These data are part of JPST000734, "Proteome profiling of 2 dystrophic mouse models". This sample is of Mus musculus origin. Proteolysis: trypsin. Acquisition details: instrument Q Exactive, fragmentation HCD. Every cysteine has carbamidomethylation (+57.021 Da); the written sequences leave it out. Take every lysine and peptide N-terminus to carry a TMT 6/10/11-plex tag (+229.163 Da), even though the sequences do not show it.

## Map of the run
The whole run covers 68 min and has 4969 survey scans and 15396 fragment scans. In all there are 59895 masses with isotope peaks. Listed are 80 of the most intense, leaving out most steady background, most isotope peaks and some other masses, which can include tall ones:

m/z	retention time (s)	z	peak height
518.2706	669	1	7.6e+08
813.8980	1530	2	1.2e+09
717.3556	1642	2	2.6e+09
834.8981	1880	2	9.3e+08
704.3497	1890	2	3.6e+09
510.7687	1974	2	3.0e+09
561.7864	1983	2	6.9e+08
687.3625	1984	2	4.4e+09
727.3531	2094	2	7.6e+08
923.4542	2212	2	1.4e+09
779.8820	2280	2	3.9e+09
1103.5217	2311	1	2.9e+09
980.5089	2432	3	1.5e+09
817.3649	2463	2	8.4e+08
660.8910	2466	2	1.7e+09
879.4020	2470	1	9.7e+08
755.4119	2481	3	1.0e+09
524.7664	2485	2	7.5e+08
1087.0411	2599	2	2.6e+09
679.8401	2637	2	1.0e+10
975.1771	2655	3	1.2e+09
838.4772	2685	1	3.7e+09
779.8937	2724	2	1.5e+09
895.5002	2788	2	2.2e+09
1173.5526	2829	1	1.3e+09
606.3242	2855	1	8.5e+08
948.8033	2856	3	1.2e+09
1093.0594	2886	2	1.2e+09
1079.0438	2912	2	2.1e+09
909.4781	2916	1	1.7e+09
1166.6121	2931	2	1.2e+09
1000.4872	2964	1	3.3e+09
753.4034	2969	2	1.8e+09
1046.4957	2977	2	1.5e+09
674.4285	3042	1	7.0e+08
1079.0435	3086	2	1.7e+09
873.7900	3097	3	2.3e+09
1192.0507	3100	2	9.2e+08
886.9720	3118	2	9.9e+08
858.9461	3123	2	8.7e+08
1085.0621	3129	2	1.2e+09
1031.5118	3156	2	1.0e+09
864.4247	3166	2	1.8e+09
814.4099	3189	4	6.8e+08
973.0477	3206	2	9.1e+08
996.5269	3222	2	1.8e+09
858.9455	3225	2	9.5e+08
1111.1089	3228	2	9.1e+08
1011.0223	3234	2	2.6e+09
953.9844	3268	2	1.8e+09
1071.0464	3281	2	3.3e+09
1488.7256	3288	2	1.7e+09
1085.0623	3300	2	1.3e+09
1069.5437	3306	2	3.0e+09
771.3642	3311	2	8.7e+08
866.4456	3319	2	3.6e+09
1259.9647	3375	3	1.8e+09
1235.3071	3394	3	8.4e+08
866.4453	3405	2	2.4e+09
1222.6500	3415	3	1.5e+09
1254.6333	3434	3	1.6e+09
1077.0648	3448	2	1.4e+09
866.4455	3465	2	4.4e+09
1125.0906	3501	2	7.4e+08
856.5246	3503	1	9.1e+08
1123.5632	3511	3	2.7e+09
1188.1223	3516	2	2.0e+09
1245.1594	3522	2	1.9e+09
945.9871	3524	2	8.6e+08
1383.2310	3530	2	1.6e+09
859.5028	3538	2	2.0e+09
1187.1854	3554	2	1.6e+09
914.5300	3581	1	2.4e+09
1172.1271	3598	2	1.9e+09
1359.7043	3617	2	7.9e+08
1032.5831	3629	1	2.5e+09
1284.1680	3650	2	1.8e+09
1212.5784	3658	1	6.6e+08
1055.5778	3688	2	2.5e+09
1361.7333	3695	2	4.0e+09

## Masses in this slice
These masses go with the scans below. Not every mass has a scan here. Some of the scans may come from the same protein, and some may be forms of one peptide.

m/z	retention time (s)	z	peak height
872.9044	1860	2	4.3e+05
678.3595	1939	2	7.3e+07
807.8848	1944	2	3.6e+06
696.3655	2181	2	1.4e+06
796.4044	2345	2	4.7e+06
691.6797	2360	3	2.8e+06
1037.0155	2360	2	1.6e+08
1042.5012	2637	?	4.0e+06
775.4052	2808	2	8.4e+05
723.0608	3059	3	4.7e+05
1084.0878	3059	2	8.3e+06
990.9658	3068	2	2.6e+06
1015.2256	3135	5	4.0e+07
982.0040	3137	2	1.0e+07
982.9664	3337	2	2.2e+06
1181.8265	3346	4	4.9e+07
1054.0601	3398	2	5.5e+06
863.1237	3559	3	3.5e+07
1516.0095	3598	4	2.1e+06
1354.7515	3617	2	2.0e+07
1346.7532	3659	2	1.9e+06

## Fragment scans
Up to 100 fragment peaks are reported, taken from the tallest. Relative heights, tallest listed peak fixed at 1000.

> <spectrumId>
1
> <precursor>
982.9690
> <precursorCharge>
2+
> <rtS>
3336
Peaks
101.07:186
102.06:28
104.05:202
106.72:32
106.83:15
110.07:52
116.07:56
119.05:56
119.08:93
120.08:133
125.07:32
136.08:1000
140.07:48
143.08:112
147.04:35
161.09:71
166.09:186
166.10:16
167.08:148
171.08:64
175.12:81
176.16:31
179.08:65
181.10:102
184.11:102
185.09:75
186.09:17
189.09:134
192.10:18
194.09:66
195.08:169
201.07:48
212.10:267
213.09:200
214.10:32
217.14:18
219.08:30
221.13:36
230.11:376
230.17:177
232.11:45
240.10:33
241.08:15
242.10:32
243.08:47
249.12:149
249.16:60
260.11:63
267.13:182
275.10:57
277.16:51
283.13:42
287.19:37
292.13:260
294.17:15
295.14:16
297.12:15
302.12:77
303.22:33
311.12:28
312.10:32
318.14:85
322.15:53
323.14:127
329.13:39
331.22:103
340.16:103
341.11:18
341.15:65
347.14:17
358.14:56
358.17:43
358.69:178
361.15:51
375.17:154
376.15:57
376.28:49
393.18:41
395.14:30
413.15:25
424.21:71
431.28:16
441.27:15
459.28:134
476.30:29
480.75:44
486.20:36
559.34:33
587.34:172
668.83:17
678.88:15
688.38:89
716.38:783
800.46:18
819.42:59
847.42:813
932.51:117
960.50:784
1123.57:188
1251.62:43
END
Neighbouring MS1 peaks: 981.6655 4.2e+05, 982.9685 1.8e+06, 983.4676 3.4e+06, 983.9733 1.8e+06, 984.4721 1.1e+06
Ranking: {"TQQEMLYQTQMSTF": "99%"}
Protein: Titin (Ttn, A2ASS6)
Marked peaks:
Y immonium: 136.08
b5: 847.42
b6: 960.50
b4: 716.38
int QT: 230.11
int QT-H2O: 212.10
int YQ: 292.13
M immonium: 104.05
b7: 1123.57
Q immonium: 101.07
y1: 166.09
y2: 267.13
cleaved tag: 230.17
b3: 587.34
int YQT-H2O: 375.17
y2-H2O: 249.12
b2: 459.28
int ST: 189.09
F immonium: 120.08
a6: 932.51
b1: 331.22
int QTQ-H2O: 340.16
a4: 688.38
int ST-CO: 161.09
int ST-H2O: 171.08
int QM: 260.11
int LY-CO: 249.16
a5: 819.42
int LY: 277.16
int TQM: 361.15
int MS-H2O: 201.07
int QM-CO: 232.11
int QTQ: 358.17
b8: 1251.62
int YQT: 393.18
int QMS-H2O: 329.13
a1: 303.22
a3: 559.34
int MS: 219.08
E immonium: 102.06
int QMS: 347.14
a2: 431.28
b2-H2O: 441.27

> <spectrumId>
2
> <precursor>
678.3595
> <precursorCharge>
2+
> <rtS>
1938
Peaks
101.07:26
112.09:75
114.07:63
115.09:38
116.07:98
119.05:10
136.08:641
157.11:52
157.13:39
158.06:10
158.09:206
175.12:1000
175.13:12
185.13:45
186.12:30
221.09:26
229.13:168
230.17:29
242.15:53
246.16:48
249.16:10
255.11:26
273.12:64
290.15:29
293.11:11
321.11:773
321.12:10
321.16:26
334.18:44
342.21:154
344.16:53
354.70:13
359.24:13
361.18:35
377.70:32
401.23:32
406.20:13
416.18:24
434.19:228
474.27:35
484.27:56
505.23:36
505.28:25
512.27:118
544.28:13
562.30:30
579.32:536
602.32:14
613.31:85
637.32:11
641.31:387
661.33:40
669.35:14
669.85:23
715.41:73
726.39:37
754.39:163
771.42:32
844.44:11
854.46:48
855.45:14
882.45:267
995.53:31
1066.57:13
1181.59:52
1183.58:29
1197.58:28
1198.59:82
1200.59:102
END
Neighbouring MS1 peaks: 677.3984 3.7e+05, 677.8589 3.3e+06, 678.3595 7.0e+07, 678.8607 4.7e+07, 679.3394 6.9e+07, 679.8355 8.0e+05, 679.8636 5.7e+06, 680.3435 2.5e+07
Ranking: {"D[-18.0106]GQELQIADR": "85%"}
Protein: Titin (Ttn, A2ASS6)
Marked peaks:
y1: 175.12
b4: 641.31
b6: 882.45
y1-NH3: 158.09
b5: 754.39
b3: 512.27
a4: 613.31
R-NH3 immonium: 112.09
y6: 715.41
y2-NH3: 273.12
a3: 484.27
y3-NH3: 344.16
y1-H2O: 157.11
b9: 1181.59
a6: 854.46
a5: 726.39
y3: 361.18
y4: 474.27
b7: 995.53
cleaved tag: 230.17
y2: 290.15
Q immonium: 101.07
precursor-NH3++: 669.85
precursor-H2O++: 669.35
y5: 602.32
b8: 1066.57
y7: 844.44

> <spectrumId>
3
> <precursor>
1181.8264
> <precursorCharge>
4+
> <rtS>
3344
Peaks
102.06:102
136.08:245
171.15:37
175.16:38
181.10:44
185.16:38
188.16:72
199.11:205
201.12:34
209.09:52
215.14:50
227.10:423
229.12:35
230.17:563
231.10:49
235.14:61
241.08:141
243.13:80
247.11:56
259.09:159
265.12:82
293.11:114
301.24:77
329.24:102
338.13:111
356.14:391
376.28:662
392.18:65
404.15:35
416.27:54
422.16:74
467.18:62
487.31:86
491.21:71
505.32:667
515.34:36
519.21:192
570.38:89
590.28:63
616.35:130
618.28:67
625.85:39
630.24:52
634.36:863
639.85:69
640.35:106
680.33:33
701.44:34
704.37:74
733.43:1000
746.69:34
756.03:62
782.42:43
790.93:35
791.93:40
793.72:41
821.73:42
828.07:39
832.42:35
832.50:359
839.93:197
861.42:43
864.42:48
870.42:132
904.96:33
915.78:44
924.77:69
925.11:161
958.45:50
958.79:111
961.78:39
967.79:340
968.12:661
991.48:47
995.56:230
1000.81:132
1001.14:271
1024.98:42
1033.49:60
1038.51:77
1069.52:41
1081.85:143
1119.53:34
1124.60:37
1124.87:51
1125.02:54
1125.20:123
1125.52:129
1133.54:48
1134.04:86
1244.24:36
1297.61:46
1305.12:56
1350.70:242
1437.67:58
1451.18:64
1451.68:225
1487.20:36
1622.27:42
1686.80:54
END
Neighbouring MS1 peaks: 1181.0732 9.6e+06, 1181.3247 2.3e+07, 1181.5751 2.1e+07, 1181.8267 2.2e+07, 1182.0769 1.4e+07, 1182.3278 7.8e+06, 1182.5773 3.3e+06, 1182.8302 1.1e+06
Ranking: {"VSVSVYREEERDEEEAEITEYEVLEEPEEYVVEEK as its M+3 isotope": "99%"}
Protein: Titin (Ttn, A2ASS6)
Marked peaks:
y4: 733.43
y3: 634.36
y2: 505.32
y1: 376.28
b22+++ 13C: 968.12
cleaved tag: 230.17
int EP: 227.10
int EEP: 356.14
y5: 832.50
b22+++: 967.79
b23+++ 13C: 1001.14
Y immonium: 136.08
y9: 1350.70
y6: 995.56
b22++ 13C: 1451.68
int EP-CO: 199.11
b12++: 839.93
int PEEY: 519.21
b21+++ 13C: 925.11
int EE: 259.09
int EE-H2O: 241.08
b23+++: 1000.81
b20+++: 870.42
y3-H2O: 616.35
b17-NH3++ 13C: 1125.52
int EY: 293.11
int EEP-H2O: 338.13
b9++ 13C: 640.35
E immonium: 102.06
b1: 329.24
b17++ 13C: 1134.04
y2-H2O: 487.31
int EY-CO: 265.12
int EI: 243.13
a1: 301.24
b24+++: 1038.51
int EYE: 422.16
b10++: 704.37
b21+++: 924.77
b9++: 639.85
int PEEYV: 618.28
int YEV: 392.18
b22++: 1451.18
b17+++: 756.03
b15++: 1033.49
b20++: 1305.12
b17-NH3++: 1125.02
b2: 416.27
int EP-H2O: 209.09
int IT: 215.14
int TE: 231.10
b17++: 1133.54
b11++: 782.42
b15-NH3++: 1024.98
b18+++: 793.72
y7: 1124.60
b3: 515.34
int EYE-H2O: 404.15
int EV: 229.12
int EV-CO: 201.12
b5: 701.44

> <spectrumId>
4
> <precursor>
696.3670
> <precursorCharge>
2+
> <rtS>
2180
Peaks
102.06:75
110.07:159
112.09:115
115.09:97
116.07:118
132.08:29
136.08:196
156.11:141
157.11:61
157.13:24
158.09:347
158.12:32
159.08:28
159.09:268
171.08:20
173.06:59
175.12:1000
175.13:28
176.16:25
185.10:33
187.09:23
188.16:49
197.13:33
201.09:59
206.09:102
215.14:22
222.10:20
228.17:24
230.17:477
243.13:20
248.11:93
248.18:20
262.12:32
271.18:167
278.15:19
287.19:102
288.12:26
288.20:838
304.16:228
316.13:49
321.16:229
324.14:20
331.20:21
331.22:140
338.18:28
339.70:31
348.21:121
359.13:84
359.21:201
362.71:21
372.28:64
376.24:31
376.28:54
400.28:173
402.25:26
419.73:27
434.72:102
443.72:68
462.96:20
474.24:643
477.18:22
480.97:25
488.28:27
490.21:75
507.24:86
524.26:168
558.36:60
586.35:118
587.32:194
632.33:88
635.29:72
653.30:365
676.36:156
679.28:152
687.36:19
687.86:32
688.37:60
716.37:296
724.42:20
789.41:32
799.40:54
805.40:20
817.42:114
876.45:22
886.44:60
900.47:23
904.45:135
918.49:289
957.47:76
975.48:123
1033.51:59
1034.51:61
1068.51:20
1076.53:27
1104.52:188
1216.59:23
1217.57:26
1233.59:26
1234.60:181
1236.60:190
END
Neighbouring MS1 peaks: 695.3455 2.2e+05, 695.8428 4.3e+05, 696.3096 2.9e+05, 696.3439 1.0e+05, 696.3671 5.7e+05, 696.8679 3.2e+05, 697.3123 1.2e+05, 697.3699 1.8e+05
Ranking: {"EDLETSAELR": "99%"}
Protein: Titin (Ttn, A2ASS6)
Marked peaks:
y1: 175.12
y2: 288.20
b2: 474.24
cleaved tag: 230.17
y1-NH3: 158.09
b4: 716.37
y8: 918.49
b1: 359.21
b3: 587.32
b8: 1104.52
y2-NH3: 271.18
y6: 676.36
a1: 331.22
b6: 904.45
b7: 975.48
R-NH3 immonium: 112.09
b5: 817.42
b7-H2O: 957.47
E immonium: 102.06
y9 13C: 1034.51
y1-H2O: 157.11
b6-H2O: 886.44
a4: 688.37
int AE: 201.09
y9: 1033.51
b5-H2O: 799.40
a5: 789.41
int SA: 159.08
y4: 488.28
a8: 1076.53
int SAE: 288.12
y8-H2O: 900.47
a6: 876.45
int LE-CO: 215.14
y7: 805.40
int LE: 243.13
precursor-H2O++: 687.36

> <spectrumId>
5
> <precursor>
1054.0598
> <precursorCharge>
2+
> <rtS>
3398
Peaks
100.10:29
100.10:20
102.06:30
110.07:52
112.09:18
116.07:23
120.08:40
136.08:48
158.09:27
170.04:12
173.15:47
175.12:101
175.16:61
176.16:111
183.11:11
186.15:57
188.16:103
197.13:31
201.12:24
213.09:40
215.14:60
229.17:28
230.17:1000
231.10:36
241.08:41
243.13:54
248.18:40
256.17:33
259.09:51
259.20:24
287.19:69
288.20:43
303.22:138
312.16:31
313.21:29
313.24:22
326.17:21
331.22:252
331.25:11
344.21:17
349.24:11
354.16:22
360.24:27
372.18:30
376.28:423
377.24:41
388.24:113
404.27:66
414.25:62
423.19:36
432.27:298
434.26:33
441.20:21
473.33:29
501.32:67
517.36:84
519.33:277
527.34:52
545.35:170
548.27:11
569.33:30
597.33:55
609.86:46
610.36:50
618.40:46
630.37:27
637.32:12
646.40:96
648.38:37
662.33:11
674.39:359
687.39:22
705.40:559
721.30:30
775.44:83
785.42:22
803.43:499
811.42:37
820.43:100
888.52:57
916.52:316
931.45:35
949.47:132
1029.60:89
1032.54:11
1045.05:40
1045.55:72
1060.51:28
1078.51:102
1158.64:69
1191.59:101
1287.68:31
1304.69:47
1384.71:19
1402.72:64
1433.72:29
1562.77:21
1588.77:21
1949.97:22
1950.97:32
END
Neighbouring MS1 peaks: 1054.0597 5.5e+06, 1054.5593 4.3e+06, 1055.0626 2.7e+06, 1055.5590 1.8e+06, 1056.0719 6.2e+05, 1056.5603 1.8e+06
Ranking: {"TTLEELLEEDGEE[+14.0157]K": "90%"}
Protein: Titin (Ttn, A2ASS6)
Marked peaks:
cleaved tag: 230.17
y4: 705.40
b5: 803.43
y1: 376.28
b4: 674.39
b6: 916.52
b2: 432.27
y2: 519.33
b1: 331.22
b3: 545.35
a1: 303.22
y6: 949.47
y7: 1078.51
y8: 1191.59
y5: 820.43
a4: 646.40
b7: 1029.60
a3: 517.36
a5: 775.44
precursor-NH3++: 1045.55
b8: 1158.64
y2-H2O: 501.32
a2: 404.27
b10: 1402.72
b2-H2O: 414.25
int TL: 215.14
a6: 888.52
int LE: 243.13
b3-H2O: 527.34
int EE: 259.09
y9: 1304.69
int EE-H2O: 241.08
precursor-H2O++: 1045.05
y3: 648.38
int EE-CO: 231.10
y6-H2O: 931.45
int TL-H2O: 197.13
b9: 1287.68
int LEE: 372.18
E immonium: 102.06
y10: 1433.72
y7-H2O: 1060.51
y3-H2O: 630.37
int LEE-H2O: 354.16
y4-H2O: 687.39
b5-H2O: 785.42
y11: 1562.77
b12: 1588.77
b10-H2O: 1384.71

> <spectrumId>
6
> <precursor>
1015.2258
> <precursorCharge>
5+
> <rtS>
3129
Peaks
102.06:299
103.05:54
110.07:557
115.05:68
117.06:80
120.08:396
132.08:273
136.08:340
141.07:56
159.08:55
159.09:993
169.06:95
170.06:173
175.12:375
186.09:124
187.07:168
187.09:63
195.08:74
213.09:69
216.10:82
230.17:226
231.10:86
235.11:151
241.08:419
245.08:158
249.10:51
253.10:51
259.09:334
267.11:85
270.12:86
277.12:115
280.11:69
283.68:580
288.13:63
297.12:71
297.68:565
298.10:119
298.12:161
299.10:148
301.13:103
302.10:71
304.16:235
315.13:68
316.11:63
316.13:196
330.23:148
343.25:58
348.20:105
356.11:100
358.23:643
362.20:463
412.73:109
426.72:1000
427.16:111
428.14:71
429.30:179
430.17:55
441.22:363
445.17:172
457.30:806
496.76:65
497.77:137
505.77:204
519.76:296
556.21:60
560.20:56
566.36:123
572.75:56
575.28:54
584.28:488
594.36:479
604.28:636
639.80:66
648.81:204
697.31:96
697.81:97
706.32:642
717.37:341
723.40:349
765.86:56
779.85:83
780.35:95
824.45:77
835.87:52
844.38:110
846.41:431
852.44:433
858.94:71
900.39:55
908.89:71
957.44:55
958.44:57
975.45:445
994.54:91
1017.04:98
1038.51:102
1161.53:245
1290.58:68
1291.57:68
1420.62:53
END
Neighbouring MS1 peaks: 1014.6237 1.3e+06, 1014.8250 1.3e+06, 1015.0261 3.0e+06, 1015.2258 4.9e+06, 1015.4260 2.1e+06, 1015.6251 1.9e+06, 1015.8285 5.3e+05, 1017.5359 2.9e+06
Ranking: {"QVHEEWEEDFEEGQEYYEREEGYDEGEEEWEEIYHER as its M+3 isotope": "98%"}
Protein: Titin (Ttn, A2ASS6)
Marked peaks:
b5++: 426.72
W immonium: 159.09
b2: 457.30
b1: 358.23
b9++: 706.32
y4: 604.28
b3++: 297.68
H immonium: 110.07
b7++: 584.28
b3: 594.36
b4++: 362.20
y7: 975.45
b5: 852.44
y6: 846.41
int EE-H2O: 241.08
F immonium: 120.08
y1: 175.12
y3: 441.22
b4: 723.40
y5: 717.37
Y immonium: 136.08
int EE: 259.09
E immonium: 102.06
b6++: 519.76
y8: 1161.53
y2: 304.16
cleaved tag: 230.17
b8++: 648.81
int EW: 316.13
a2: 429.30
int EEW: 445.17
int EG: 187.07
int EW-H2O: 298.12
int ED: 245.08
a1: 330.23
int GQ: 186.09
a3: 566.36
int EEG-H2O: 298.10
int FE: 277.12
int EEW-H2O: 427.16
b11++: 844.38
int YH: 301.13
b6: 1038.51
b9-NH3++: 697.81
b9-H2O++: 697.31
b10++ 13C: 780.35
int EG-H2O: 169.06
int EE-CO: 231.10
int HE: 267.11
b10++: 779.85
a5: 824.45
b12++: 908.89
int DEG: 302.10
int EGQ-H2O: 297.12
y9: 1290.58
int EGQ: 315.13
b8-H2O++: 639.80
int EW-CO: 288.13
int EEG: 316.11
y7-H2O 13C: 958.44
y8-NH3++: 572.75
int WEED: 560.20
int EG-CO: 159.08
int YHE: 430.17
y7-H2O: 957.44
b7-H2O++: 575.28
b11-NH3++: 835.87
int HE-H2O: 249.10

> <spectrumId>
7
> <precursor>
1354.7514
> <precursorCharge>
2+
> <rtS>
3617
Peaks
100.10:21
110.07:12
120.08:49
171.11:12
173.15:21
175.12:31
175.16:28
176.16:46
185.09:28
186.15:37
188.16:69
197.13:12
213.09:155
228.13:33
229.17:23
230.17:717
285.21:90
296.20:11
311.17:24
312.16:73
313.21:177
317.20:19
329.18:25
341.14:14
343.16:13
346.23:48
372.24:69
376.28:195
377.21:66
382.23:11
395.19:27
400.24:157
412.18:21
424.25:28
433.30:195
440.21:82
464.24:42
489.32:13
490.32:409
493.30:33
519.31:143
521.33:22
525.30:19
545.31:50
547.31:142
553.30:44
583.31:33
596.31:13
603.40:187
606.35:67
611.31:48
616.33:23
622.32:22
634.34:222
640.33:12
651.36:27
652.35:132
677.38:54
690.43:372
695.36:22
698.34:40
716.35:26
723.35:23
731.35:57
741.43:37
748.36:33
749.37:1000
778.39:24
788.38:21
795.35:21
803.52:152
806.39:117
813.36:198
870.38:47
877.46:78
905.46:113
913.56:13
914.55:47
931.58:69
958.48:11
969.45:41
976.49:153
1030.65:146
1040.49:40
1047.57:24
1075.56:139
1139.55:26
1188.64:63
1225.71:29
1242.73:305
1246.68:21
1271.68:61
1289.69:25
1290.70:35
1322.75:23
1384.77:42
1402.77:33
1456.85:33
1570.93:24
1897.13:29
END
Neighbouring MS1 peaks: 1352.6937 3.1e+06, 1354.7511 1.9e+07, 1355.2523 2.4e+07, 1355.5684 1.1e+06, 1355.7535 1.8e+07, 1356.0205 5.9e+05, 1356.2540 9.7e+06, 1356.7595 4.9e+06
Ranking: {"M[+15.9949]SFSN[+0.9840]GVAVLTIPDVQISLGGK": "99%"}
Protein: Titin (Ttn, A2ASS6)
Marked peaks:
b5-CH4SO: 749.37
cleaved tag: 230.17
y3: 490.32
y5: 690.43
y10: 1242.73
b4-CH4SO: 634.34
b5: 813.36
y1: 376.28
y2: 433.30
y4: 603.40
b2-CH4SO: 400.24
b8-CH4SO: 976.49
y6: 803.52
y8: 1030.65
b3-CH4SO: 547.31
b9-CH4SO: 1075.56
b6-CH4SO: 806.39
b7-CH4SO: 905.46
int PDVQ: 440.21
int PDV: 312.16
y7: 931.58
b1: 377.21
b10-CH4SO: 1188.64
F immonium: 120.08
b3: 611.31
b6: 870.38
y7-NH3: 914.55
int PDVQI: 553.30
b2: 464.24
b7: 969.45
b8: 1040.49
b4: 698.34
b11-CH4SO 13C: 1290.70
int GVA: 228.13
y12: 1456.85
b12-CH4SO: 1402.77
a3: 583.31
y10-NH3: 1225.71
b9: 1139.55
b11-CH4SO: 1289.69
int QIS: 329.18
int QIS-H2O: 311.17
precursor-CH4SO++: 1322.75
b5-H2O: 795.35
y7-H2O: 913.56
int DVQ: 343.16
int PDVQIS: 640.33

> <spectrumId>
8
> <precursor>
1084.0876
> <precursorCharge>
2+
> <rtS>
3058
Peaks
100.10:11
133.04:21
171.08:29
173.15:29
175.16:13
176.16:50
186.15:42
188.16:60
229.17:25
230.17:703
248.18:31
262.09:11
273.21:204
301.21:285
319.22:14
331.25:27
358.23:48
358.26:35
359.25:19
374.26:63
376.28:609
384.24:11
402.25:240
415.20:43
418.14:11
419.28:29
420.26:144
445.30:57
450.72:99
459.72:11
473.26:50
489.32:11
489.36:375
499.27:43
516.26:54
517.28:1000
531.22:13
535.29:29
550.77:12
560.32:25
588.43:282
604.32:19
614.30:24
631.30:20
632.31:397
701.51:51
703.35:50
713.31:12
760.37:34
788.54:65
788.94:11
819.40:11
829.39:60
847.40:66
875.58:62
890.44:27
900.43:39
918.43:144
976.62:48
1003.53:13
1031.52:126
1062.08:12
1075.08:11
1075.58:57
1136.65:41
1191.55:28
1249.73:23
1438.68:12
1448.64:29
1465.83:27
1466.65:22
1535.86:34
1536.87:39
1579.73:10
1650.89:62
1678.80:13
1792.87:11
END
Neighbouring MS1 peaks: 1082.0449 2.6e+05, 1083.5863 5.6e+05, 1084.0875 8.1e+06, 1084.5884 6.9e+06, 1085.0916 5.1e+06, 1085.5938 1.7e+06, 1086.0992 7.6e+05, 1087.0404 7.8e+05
Ranking: {"ATN[+0.9840]DAGSALCTSSIVIK": "99%"}
Protein: Titin (Ttn, A2ASS6)
Marked peaks:
b3: 517.28
cleaved tag: 230.17
y1: 376.28
b4: 632.31
y2: 489.36
b1: 301.21
y3: 588.43
b2: 402.25
a1: 273.21
b8: 918.43
b9: 1031.52
b7: 847.40
y5: 788.54
a2: 374.26
y14: 1650.89
y6: 875.58
b7-H2O: 829.39
precursor-NH3++: 1075.58
y4: 701.51
b5: 703.35
y7: 976.62
b3-H2O: 499.27
y8: 1136.65
b8-H2O: 900.43
y13 13C: 1536.87
y1-H2O: 358.26
b6: 760.37
y13: 1535.86
b13-H2O: 1448.64
b10: 1191.55
a8: 890.44
b4-H2O: 614.30
y9: 1249.73
b13: 1466.65
C(cam) immonium: 133.04
a4: 604.32
y1-NH3: 359.25
a9: 1003.53
b15: 1678.80
int CT: 262.09
precursor-H2O++: 1075.08
a7: 819.40
b2-H2O: 384.24

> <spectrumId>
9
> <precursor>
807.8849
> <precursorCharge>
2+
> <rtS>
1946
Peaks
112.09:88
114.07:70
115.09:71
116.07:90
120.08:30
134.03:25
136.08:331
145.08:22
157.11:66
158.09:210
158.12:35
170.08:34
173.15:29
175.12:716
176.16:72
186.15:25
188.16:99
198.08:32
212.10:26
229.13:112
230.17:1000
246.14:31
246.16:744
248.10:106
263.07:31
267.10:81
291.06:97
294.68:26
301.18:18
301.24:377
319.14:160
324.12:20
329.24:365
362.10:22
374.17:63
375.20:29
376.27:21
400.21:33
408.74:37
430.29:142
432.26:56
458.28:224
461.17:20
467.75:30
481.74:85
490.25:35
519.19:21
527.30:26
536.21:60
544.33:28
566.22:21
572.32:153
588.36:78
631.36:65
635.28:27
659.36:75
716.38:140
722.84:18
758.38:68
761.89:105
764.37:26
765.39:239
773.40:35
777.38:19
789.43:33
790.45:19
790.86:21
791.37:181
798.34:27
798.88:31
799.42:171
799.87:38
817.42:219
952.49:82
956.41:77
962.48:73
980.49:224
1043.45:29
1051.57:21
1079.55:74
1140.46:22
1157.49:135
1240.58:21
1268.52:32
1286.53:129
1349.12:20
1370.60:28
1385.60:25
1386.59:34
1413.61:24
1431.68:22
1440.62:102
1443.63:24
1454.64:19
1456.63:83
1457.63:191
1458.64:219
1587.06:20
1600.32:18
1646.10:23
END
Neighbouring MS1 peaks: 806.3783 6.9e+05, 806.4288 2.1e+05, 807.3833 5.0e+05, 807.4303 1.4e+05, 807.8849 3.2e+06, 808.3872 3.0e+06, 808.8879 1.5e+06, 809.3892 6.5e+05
Ranking: no peptide assigned

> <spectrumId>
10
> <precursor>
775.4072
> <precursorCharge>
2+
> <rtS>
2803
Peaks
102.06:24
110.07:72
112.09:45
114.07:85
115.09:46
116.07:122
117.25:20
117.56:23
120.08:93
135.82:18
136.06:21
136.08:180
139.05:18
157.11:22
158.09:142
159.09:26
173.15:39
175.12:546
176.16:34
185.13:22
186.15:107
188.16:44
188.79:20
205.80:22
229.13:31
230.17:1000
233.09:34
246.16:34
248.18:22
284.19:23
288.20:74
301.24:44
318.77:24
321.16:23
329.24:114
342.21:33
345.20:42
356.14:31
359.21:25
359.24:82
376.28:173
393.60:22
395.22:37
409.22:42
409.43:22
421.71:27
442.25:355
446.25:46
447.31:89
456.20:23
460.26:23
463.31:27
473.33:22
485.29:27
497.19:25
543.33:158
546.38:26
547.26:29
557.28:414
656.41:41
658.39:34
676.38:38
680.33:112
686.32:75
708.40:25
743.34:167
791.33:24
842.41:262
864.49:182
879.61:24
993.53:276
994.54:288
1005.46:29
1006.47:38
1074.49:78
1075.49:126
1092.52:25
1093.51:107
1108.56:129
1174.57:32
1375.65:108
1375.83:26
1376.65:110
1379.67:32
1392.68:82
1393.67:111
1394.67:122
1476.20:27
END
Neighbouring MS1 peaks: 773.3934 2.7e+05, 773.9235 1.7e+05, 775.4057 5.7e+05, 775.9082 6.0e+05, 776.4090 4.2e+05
Ranking: {"PDDEGVYSVIAR": "99%"}
Protein: Titin (Ttn, A2ASS6)
Marked peaks:
cleaved tag: 230.17
y1: 175.12
b3: 557.28
b2: 442.25
y9 13C: 994.54
y9: 993.53
b6: 842.41
y8: 864.49
Y immonium: 136.08
b5: 743.34
y1-NH3: 158.09
y10: 1108.56
y3: 359.24
b8-H2O: 1074.49
b4: 686.32
R-NH3 immonium: 112.09
y2: 246.16
y3-NH3: 342.21
y2-NH3: 229.13
b7: 1005.46
y6: 708.40
E immonium: 102.06
y1-H2O: 157.11

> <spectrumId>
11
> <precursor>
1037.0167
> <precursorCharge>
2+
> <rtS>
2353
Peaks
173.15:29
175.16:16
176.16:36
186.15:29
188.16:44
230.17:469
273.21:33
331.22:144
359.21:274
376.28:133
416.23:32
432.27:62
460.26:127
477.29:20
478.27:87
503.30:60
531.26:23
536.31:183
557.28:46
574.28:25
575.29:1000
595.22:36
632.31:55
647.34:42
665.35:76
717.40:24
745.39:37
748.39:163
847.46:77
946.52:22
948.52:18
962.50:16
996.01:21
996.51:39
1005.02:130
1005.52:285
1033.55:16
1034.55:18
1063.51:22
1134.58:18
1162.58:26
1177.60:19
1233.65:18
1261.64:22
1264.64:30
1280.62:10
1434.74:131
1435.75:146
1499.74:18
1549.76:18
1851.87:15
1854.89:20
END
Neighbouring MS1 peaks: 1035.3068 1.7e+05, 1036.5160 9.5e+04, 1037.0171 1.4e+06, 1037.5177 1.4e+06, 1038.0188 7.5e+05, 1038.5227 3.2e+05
Ranking: {"ETN[+0.9840]GLSGSSVVM[+15.9949]ECK": "99%"}
Protein: Titin (Ttn, A2ASS6)
Marked peaks:
b3: 575.29
cleaved tag: 230.17
precursor-CH4SO++ 13C: 1005.52
b1: 359.21
y2: 536.31
y4-CH4SO: 748.39
y12-CH4SO 13C: 1435.75
a1: 331.22
y1: 376.28
y12-CH4SO: 1434.74
precursor-CH4SO++: 1005.02
b2: 460.26
y5-CH4SO: 847.46
y3: 665.35
a2: 432.27
b4: 632.31
b3-H2O: 557.28
y3-H2O: 647.34
b5: 745.39
y10-CH4SO: 1264.64
b10: 1162.58
a5: 717.40
b9: 1063.51
y6-CH4SO: 946.52
b11: 1261.64
y13-CH4SO: 1549.76
a10: 1134.58
a11: 1233.65
y7-CH4SO 13C: 1034.55
y7-CH4SO: 1033.55

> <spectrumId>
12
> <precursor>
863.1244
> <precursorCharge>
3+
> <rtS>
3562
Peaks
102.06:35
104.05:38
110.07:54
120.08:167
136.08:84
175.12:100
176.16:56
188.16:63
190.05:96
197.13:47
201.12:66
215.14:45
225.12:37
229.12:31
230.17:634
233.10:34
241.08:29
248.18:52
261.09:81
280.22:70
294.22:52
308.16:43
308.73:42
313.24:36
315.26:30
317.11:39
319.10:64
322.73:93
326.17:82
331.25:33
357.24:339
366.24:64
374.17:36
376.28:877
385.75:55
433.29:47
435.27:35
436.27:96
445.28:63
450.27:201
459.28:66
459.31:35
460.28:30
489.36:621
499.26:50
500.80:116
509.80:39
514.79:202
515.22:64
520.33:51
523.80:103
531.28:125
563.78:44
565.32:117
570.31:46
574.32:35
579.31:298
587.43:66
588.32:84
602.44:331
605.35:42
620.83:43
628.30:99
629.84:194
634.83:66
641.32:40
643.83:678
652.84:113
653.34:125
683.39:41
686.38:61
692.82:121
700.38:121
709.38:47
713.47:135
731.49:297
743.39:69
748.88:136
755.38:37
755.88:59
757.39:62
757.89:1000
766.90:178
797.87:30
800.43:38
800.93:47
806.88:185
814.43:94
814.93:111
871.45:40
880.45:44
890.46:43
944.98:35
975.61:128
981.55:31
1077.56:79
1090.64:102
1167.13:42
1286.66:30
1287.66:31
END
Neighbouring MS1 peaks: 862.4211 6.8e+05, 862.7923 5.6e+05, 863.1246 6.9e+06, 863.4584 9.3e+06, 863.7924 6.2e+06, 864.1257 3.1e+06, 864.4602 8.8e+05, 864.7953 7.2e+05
Ranking: {"KGS[+79.9663]GEEEEIDIMELLK": "99%"}
Protein: Titin (Ttn, A2ASS6)
Marked peaks:
b10-H3PO4++: 757.89
y1: 376.28
b8-H3PO4++: 643.83
cleaved tag: 230.17
y2: 489.36
b3-H3PO4++: 357.24
y3: 602.44
b7-H3PO4++: 579.31
y4: 731.49
b6-H3PO4++: 514.79
b5-H3PO4++: 450.27
b10++: 806.88
b3-H3PO4: 713.47
y6: 975.61
b9-H3PO4++: 700.38
b8++: 692.82
b11-H3PO4++ 13C: 814.93
y7: 1090.64
b7++: 628.30
b11-H3PO4++: 814.43
b2++: 322.73
int ME: 261.09
b1: 587.43
int ID-CO: 201.12
y4++: 366.24
b4-H3PO4++: 385.75
b1++: 294.22
b5++: 499.26
b6++: 563.78
y13-NH3++: 880.45
M immonium: 104.05
int IME: 374.17
E immonium: 102.06
int ME-CO: 233.10
int ID: 229.12
b8-H3PO4 13C: 1287.66
b8-H3PO4: 1286.66
b10-H2O++: 797.87

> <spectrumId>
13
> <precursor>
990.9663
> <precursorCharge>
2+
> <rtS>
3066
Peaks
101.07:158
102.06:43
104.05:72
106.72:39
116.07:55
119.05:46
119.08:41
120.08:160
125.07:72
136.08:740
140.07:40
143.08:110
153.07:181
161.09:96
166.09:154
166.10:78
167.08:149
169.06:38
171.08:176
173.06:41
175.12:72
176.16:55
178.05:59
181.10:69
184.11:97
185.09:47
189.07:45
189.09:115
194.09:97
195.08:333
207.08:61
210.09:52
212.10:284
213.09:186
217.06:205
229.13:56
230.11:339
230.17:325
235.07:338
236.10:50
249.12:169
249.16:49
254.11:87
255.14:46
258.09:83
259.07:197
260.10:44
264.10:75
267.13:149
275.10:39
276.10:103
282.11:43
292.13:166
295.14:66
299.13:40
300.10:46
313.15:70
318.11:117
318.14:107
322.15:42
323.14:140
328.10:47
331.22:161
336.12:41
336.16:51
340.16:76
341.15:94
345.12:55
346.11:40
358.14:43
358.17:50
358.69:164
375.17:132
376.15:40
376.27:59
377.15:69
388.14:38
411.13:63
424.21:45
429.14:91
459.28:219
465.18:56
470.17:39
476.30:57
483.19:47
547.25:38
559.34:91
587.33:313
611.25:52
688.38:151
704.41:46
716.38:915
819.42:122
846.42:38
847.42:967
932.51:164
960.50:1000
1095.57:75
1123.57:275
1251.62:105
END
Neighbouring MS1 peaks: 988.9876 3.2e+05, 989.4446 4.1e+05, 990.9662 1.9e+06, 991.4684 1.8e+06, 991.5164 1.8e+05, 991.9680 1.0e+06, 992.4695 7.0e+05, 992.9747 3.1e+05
Relative to scan 1, the neutral mass is about 15.99 Da heavier. Recurring here: scan 1's b3, b4, b5, b6, b7, b8, y1 and y2.
Ranking: {"TQQEMLYQTQM[+15.9949]STF": "99%"}
Protein: Titin (Ttn, A2ASS6)
Marked peaks:
b6: 960.50
b5: 847.42
b4: 716.38
Y immonium: 136.08
int QT: 230.11
int M[+15.9949]S: 235.07
cleaved tag: 230.17
b3: 587.33
int QT-H2O: 212.10
b7: 1123.57
b2: 459.28
int M[+15.9949]S-H2O: 217.06
int ST-H2O: 171.08
y2-H2O: 249.12
int YQ: 292.13
a6: 932.51
b1: 331.22
F immonium: 120.08
Q immonium: 101.07
y1: 166.09
a4: 688.38
y2: 267.13
a5: 819.42
int M[+15.9949]ST-H2O: 318.11
int ST: 189.09
b8: 1251.62
int QM[+15.9949]: 276.10
int ST-CO: 161.09
a3: 559.34
int QTQ-H2O: 340.16
a7: 1095.57
M immonium: 104.05
int TQM[+15.9949]: 377.15
int M[+15.9949]S-CO: 207.08
y5-H2O: 611.25
y3-H2O: 336.16
int QTQ: 358.17
y4-H2O: 483.19
E immonium: 102.06
int M[+15.9949]ST: 336.12

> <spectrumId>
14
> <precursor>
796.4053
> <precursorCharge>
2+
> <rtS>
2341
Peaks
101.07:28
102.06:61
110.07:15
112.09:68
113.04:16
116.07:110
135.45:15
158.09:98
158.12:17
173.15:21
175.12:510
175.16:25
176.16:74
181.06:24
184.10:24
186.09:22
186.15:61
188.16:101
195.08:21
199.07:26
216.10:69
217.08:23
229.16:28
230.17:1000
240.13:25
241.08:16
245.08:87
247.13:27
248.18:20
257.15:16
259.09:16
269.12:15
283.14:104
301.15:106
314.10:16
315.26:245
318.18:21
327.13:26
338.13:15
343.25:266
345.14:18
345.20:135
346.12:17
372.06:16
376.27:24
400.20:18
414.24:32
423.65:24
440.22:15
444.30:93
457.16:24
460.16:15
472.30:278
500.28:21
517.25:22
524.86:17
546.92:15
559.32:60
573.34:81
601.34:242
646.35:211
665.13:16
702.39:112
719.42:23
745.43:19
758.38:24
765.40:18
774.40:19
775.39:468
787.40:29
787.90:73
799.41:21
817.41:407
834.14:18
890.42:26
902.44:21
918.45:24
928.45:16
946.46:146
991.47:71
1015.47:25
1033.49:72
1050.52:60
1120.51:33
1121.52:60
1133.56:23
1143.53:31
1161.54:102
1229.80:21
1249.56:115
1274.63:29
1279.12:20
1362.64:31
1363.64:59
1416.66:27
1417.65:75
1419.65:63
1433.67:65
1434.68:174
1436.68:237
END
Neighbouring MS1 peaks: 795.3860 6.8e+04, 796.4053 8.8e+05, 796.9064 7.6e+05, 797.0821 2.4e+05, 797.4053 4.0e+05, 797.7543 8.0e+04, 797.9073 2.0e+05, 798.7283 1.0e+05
Ranking: {"LEETDESQLE[+14.0157]R": "90%"}
Protein: Titin (Ttn, A2ASS6)
Marked peaks:
cleaved tag: 230.17
y1: 175.12
y6: 775.39
b5: 817.41
b2: 472.30
b1: 343.25
a1: 315.26
b3: 601.34
y5: 646.35
b6: 946.46
y10: 1249.56
b4: 702.39
y2-NH3: 301.15
b8: 1161.54
y1-NH3: 158.09
a2: 444.30
int DE: 245.08
a3: 573.34
precursor-NH3++: 787.90
b7: 1033.49
y8: 991.47
int SQ: 216.10
R-NH3 immonium: 112.09
E immonium: 102.06
y4: 559.32
y9: 1120.51
y3-NH3: 414.24
b8-H2O: 1143.53
b9: 1274.63
precursor-H2O++: 787.40
int LE[+14.0157]-CO: 229.16
Q immonium: 101.07
int ESQ-H2O: 327.13
y7: 890.42
int TD-H2O: 199.07
b7-H2O: 1015.47
int TD: 217.08
a8: 1133.56
y2: 318.18
b5-H2O: 799.41
int ESQ: 345.14
int ETD: 346.12
int EE: 259.09
int EE-H2O: 241.08
b6-H2O: 928.45
int LE[+14.0157]: 257.15

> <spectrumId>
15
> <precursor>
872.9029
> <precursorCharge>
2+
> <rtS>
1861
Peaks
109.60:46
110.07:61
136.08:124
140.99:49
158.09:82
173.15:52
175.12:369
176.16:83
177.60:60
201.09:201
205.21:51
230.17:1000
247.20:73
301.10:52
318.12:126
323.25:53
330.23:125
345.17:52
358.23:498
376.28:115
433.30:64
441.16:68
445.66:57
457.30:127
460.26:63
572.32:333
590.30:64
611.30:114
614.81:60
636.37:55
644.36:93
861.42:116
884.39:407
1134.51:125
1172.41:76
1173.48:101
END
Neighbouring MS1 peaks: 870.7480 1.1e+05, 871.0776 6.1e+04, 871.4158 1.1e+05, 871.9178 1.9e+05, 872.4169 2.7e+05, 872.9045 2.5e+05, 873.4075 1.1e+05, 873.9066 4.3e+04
Ranking: {"QVDSSDSGEYICR": "99%"}
Protein: Titin (Ttn, A2ASS6)
Marked peaks:
cleaved tag: 230.17
b1: 358.23
y7: 884.39
y1: 175.12
b3: 572.32
b2: 457.30
y2-NH3: 318.12
a1: 330.23
b9: 1134.51
Y immonium: 136.08
b6: 861.42
y4: 611.30
y10: 1173.48
y1-NH3: 158.09

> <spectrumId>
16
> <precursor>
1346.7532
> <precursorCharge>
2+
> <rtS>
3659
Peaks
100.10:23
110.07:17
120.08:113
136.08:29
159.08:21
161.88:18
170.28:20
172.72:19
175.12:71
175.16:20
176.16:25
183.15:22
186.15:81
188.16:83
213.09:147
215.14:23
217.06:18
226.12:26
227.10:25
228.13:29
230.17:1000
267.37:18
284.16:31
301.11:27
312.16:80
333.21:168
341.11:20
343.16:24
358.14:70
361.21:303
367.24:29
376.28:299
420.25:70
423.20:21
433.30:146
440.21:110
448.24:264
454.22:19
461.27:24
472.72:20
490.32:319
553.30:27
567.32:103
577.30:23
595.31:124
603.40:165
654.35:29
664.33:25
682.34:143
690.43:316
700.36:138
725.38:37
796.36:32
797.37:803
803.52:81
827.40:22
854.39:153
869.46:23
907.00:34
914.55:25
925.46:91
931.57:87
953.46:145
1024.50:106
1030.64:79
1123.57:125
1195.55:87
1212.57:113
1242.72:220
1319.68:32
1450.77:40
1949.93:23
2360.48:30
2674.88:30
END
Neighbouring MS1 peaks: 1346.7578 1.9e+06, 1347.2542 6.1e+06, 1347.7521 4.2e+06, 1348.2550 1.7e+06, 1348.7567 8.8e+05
Relative to scan 7, this peptide measures about 16.00 Da lighter. Shared peaks include scan 7's y2, y3, y4, y5, y6, y7, y8 and y10. Moved by the same mass: that scan's b1 to 361.21, b2 to 448.24, b3 to 595.31, b4 to 682.34, b5 to 797.37.
Ranking: {"MSFSN[+0.9840]GVAVLTIPDVQISLGGK": "99%"}
Protein: Titin (Ttn, A2ASS6)
Marked peaks:
cleaved tag: 230.17
b5: 797.37
y3: 490.32
y5: 690.43
b1: 361.21
y1: 376.28
b2: 448.24
y10: 1242.72
a1: 333.21
y4: 603.40
b6: 854.39
int PD: 213.09
y2: 433.30
b7: 953.46
b4: 682.34
b9: 1123.57
b3: 595.31
F immonium: 120.08
int PDVQ: 440.21
b8: 1024.50
a3: 567.32
a7: 925.46
y7: 931.57
y6: 803.52
int PDV: 312.16
y8: 1030.64
a2: 420.25
b12: 1450.77
b11-H2O: 1319.68
int VQ: 228.13
a4: 654.35
b4-H2O: 664.33
y7-NH3: 914.55
int DVQ: 343.16
b3-H2O: 577.30
int LT: 215.14

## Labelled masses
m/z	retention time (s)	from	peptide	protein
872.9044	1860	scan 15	QVDSSDSGEYICR	Ttn
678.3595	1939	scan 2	D[-18.0106]GQELQIADR	Ttn
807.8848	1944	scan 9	not assigned	-
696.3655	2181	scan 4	EDLETSAELR	Ttn
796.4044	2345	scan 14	LEETDESQLE[+14.0157]R	Ttn
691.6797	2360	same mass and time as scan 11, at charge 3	ETN[+0.9840]GLSGSSVVM[+15.9949]ECK	Ttn
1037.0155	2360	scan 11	ETN[+0.9840]GLSGSSVVM[+15.9949]ECK	Ttn
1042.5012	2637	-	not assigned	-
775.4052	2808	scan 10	PDDEGVYSVIAR	Ttn
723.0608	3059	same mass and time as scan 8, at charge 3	ATN[+0.9840]DAGSALCTSSIVIK	Ttn
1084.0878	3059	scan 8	ATN[+0.9840]DAGSALCTSSIVIK	Ttn
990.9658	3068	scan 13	TQQEMLYQTQM[+15.9949]STF	Ttn
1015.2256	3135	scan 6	QVHEEWEEDFEEGQEYYEREEGYDEGEEEWEEIYHER as its M+3 isotope	Ttn
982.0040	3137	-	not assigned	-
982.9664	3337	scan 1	TQQEMLYQTQMSTF	Ttn
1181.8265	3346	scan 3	VSVSVYREEERDEEEAEITEYEVLEEPEEYVVEEK as its M+3 isotope	Ttn
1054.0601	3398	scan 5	TTLEELLEEDGEE[+14.0157]K	Ttn
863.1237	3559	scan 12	KGS[+79.9663]GEEEEIDIMELLK	Ttn
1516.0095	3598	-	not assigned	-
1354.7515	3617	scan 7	M[+15.9949]SFSN[+0.9840]GVAVLTIPDVQISLGGK	Ttn
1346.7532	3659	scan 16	MSFSN[+0.9840]GVAVLTIPDVQISLGGK	Ttn

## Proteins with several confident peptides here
- Scans 1, 2, 3, 4, 5, 6, 7, 8, 10, 11, 12, 13, 14, 15 and 16: 13 peptides of Titin (Ttn, A2ASS6). These scans cover residues 1185-1198, 1267-1280, 1449-1459, 3099-3108, 4860-4881, 8578-8592, 8910-8922, 9212-9228, 9457-9472, 9707-9716, 9785-9796, 9998-10034 and 10383-10417 of its 35213 residues.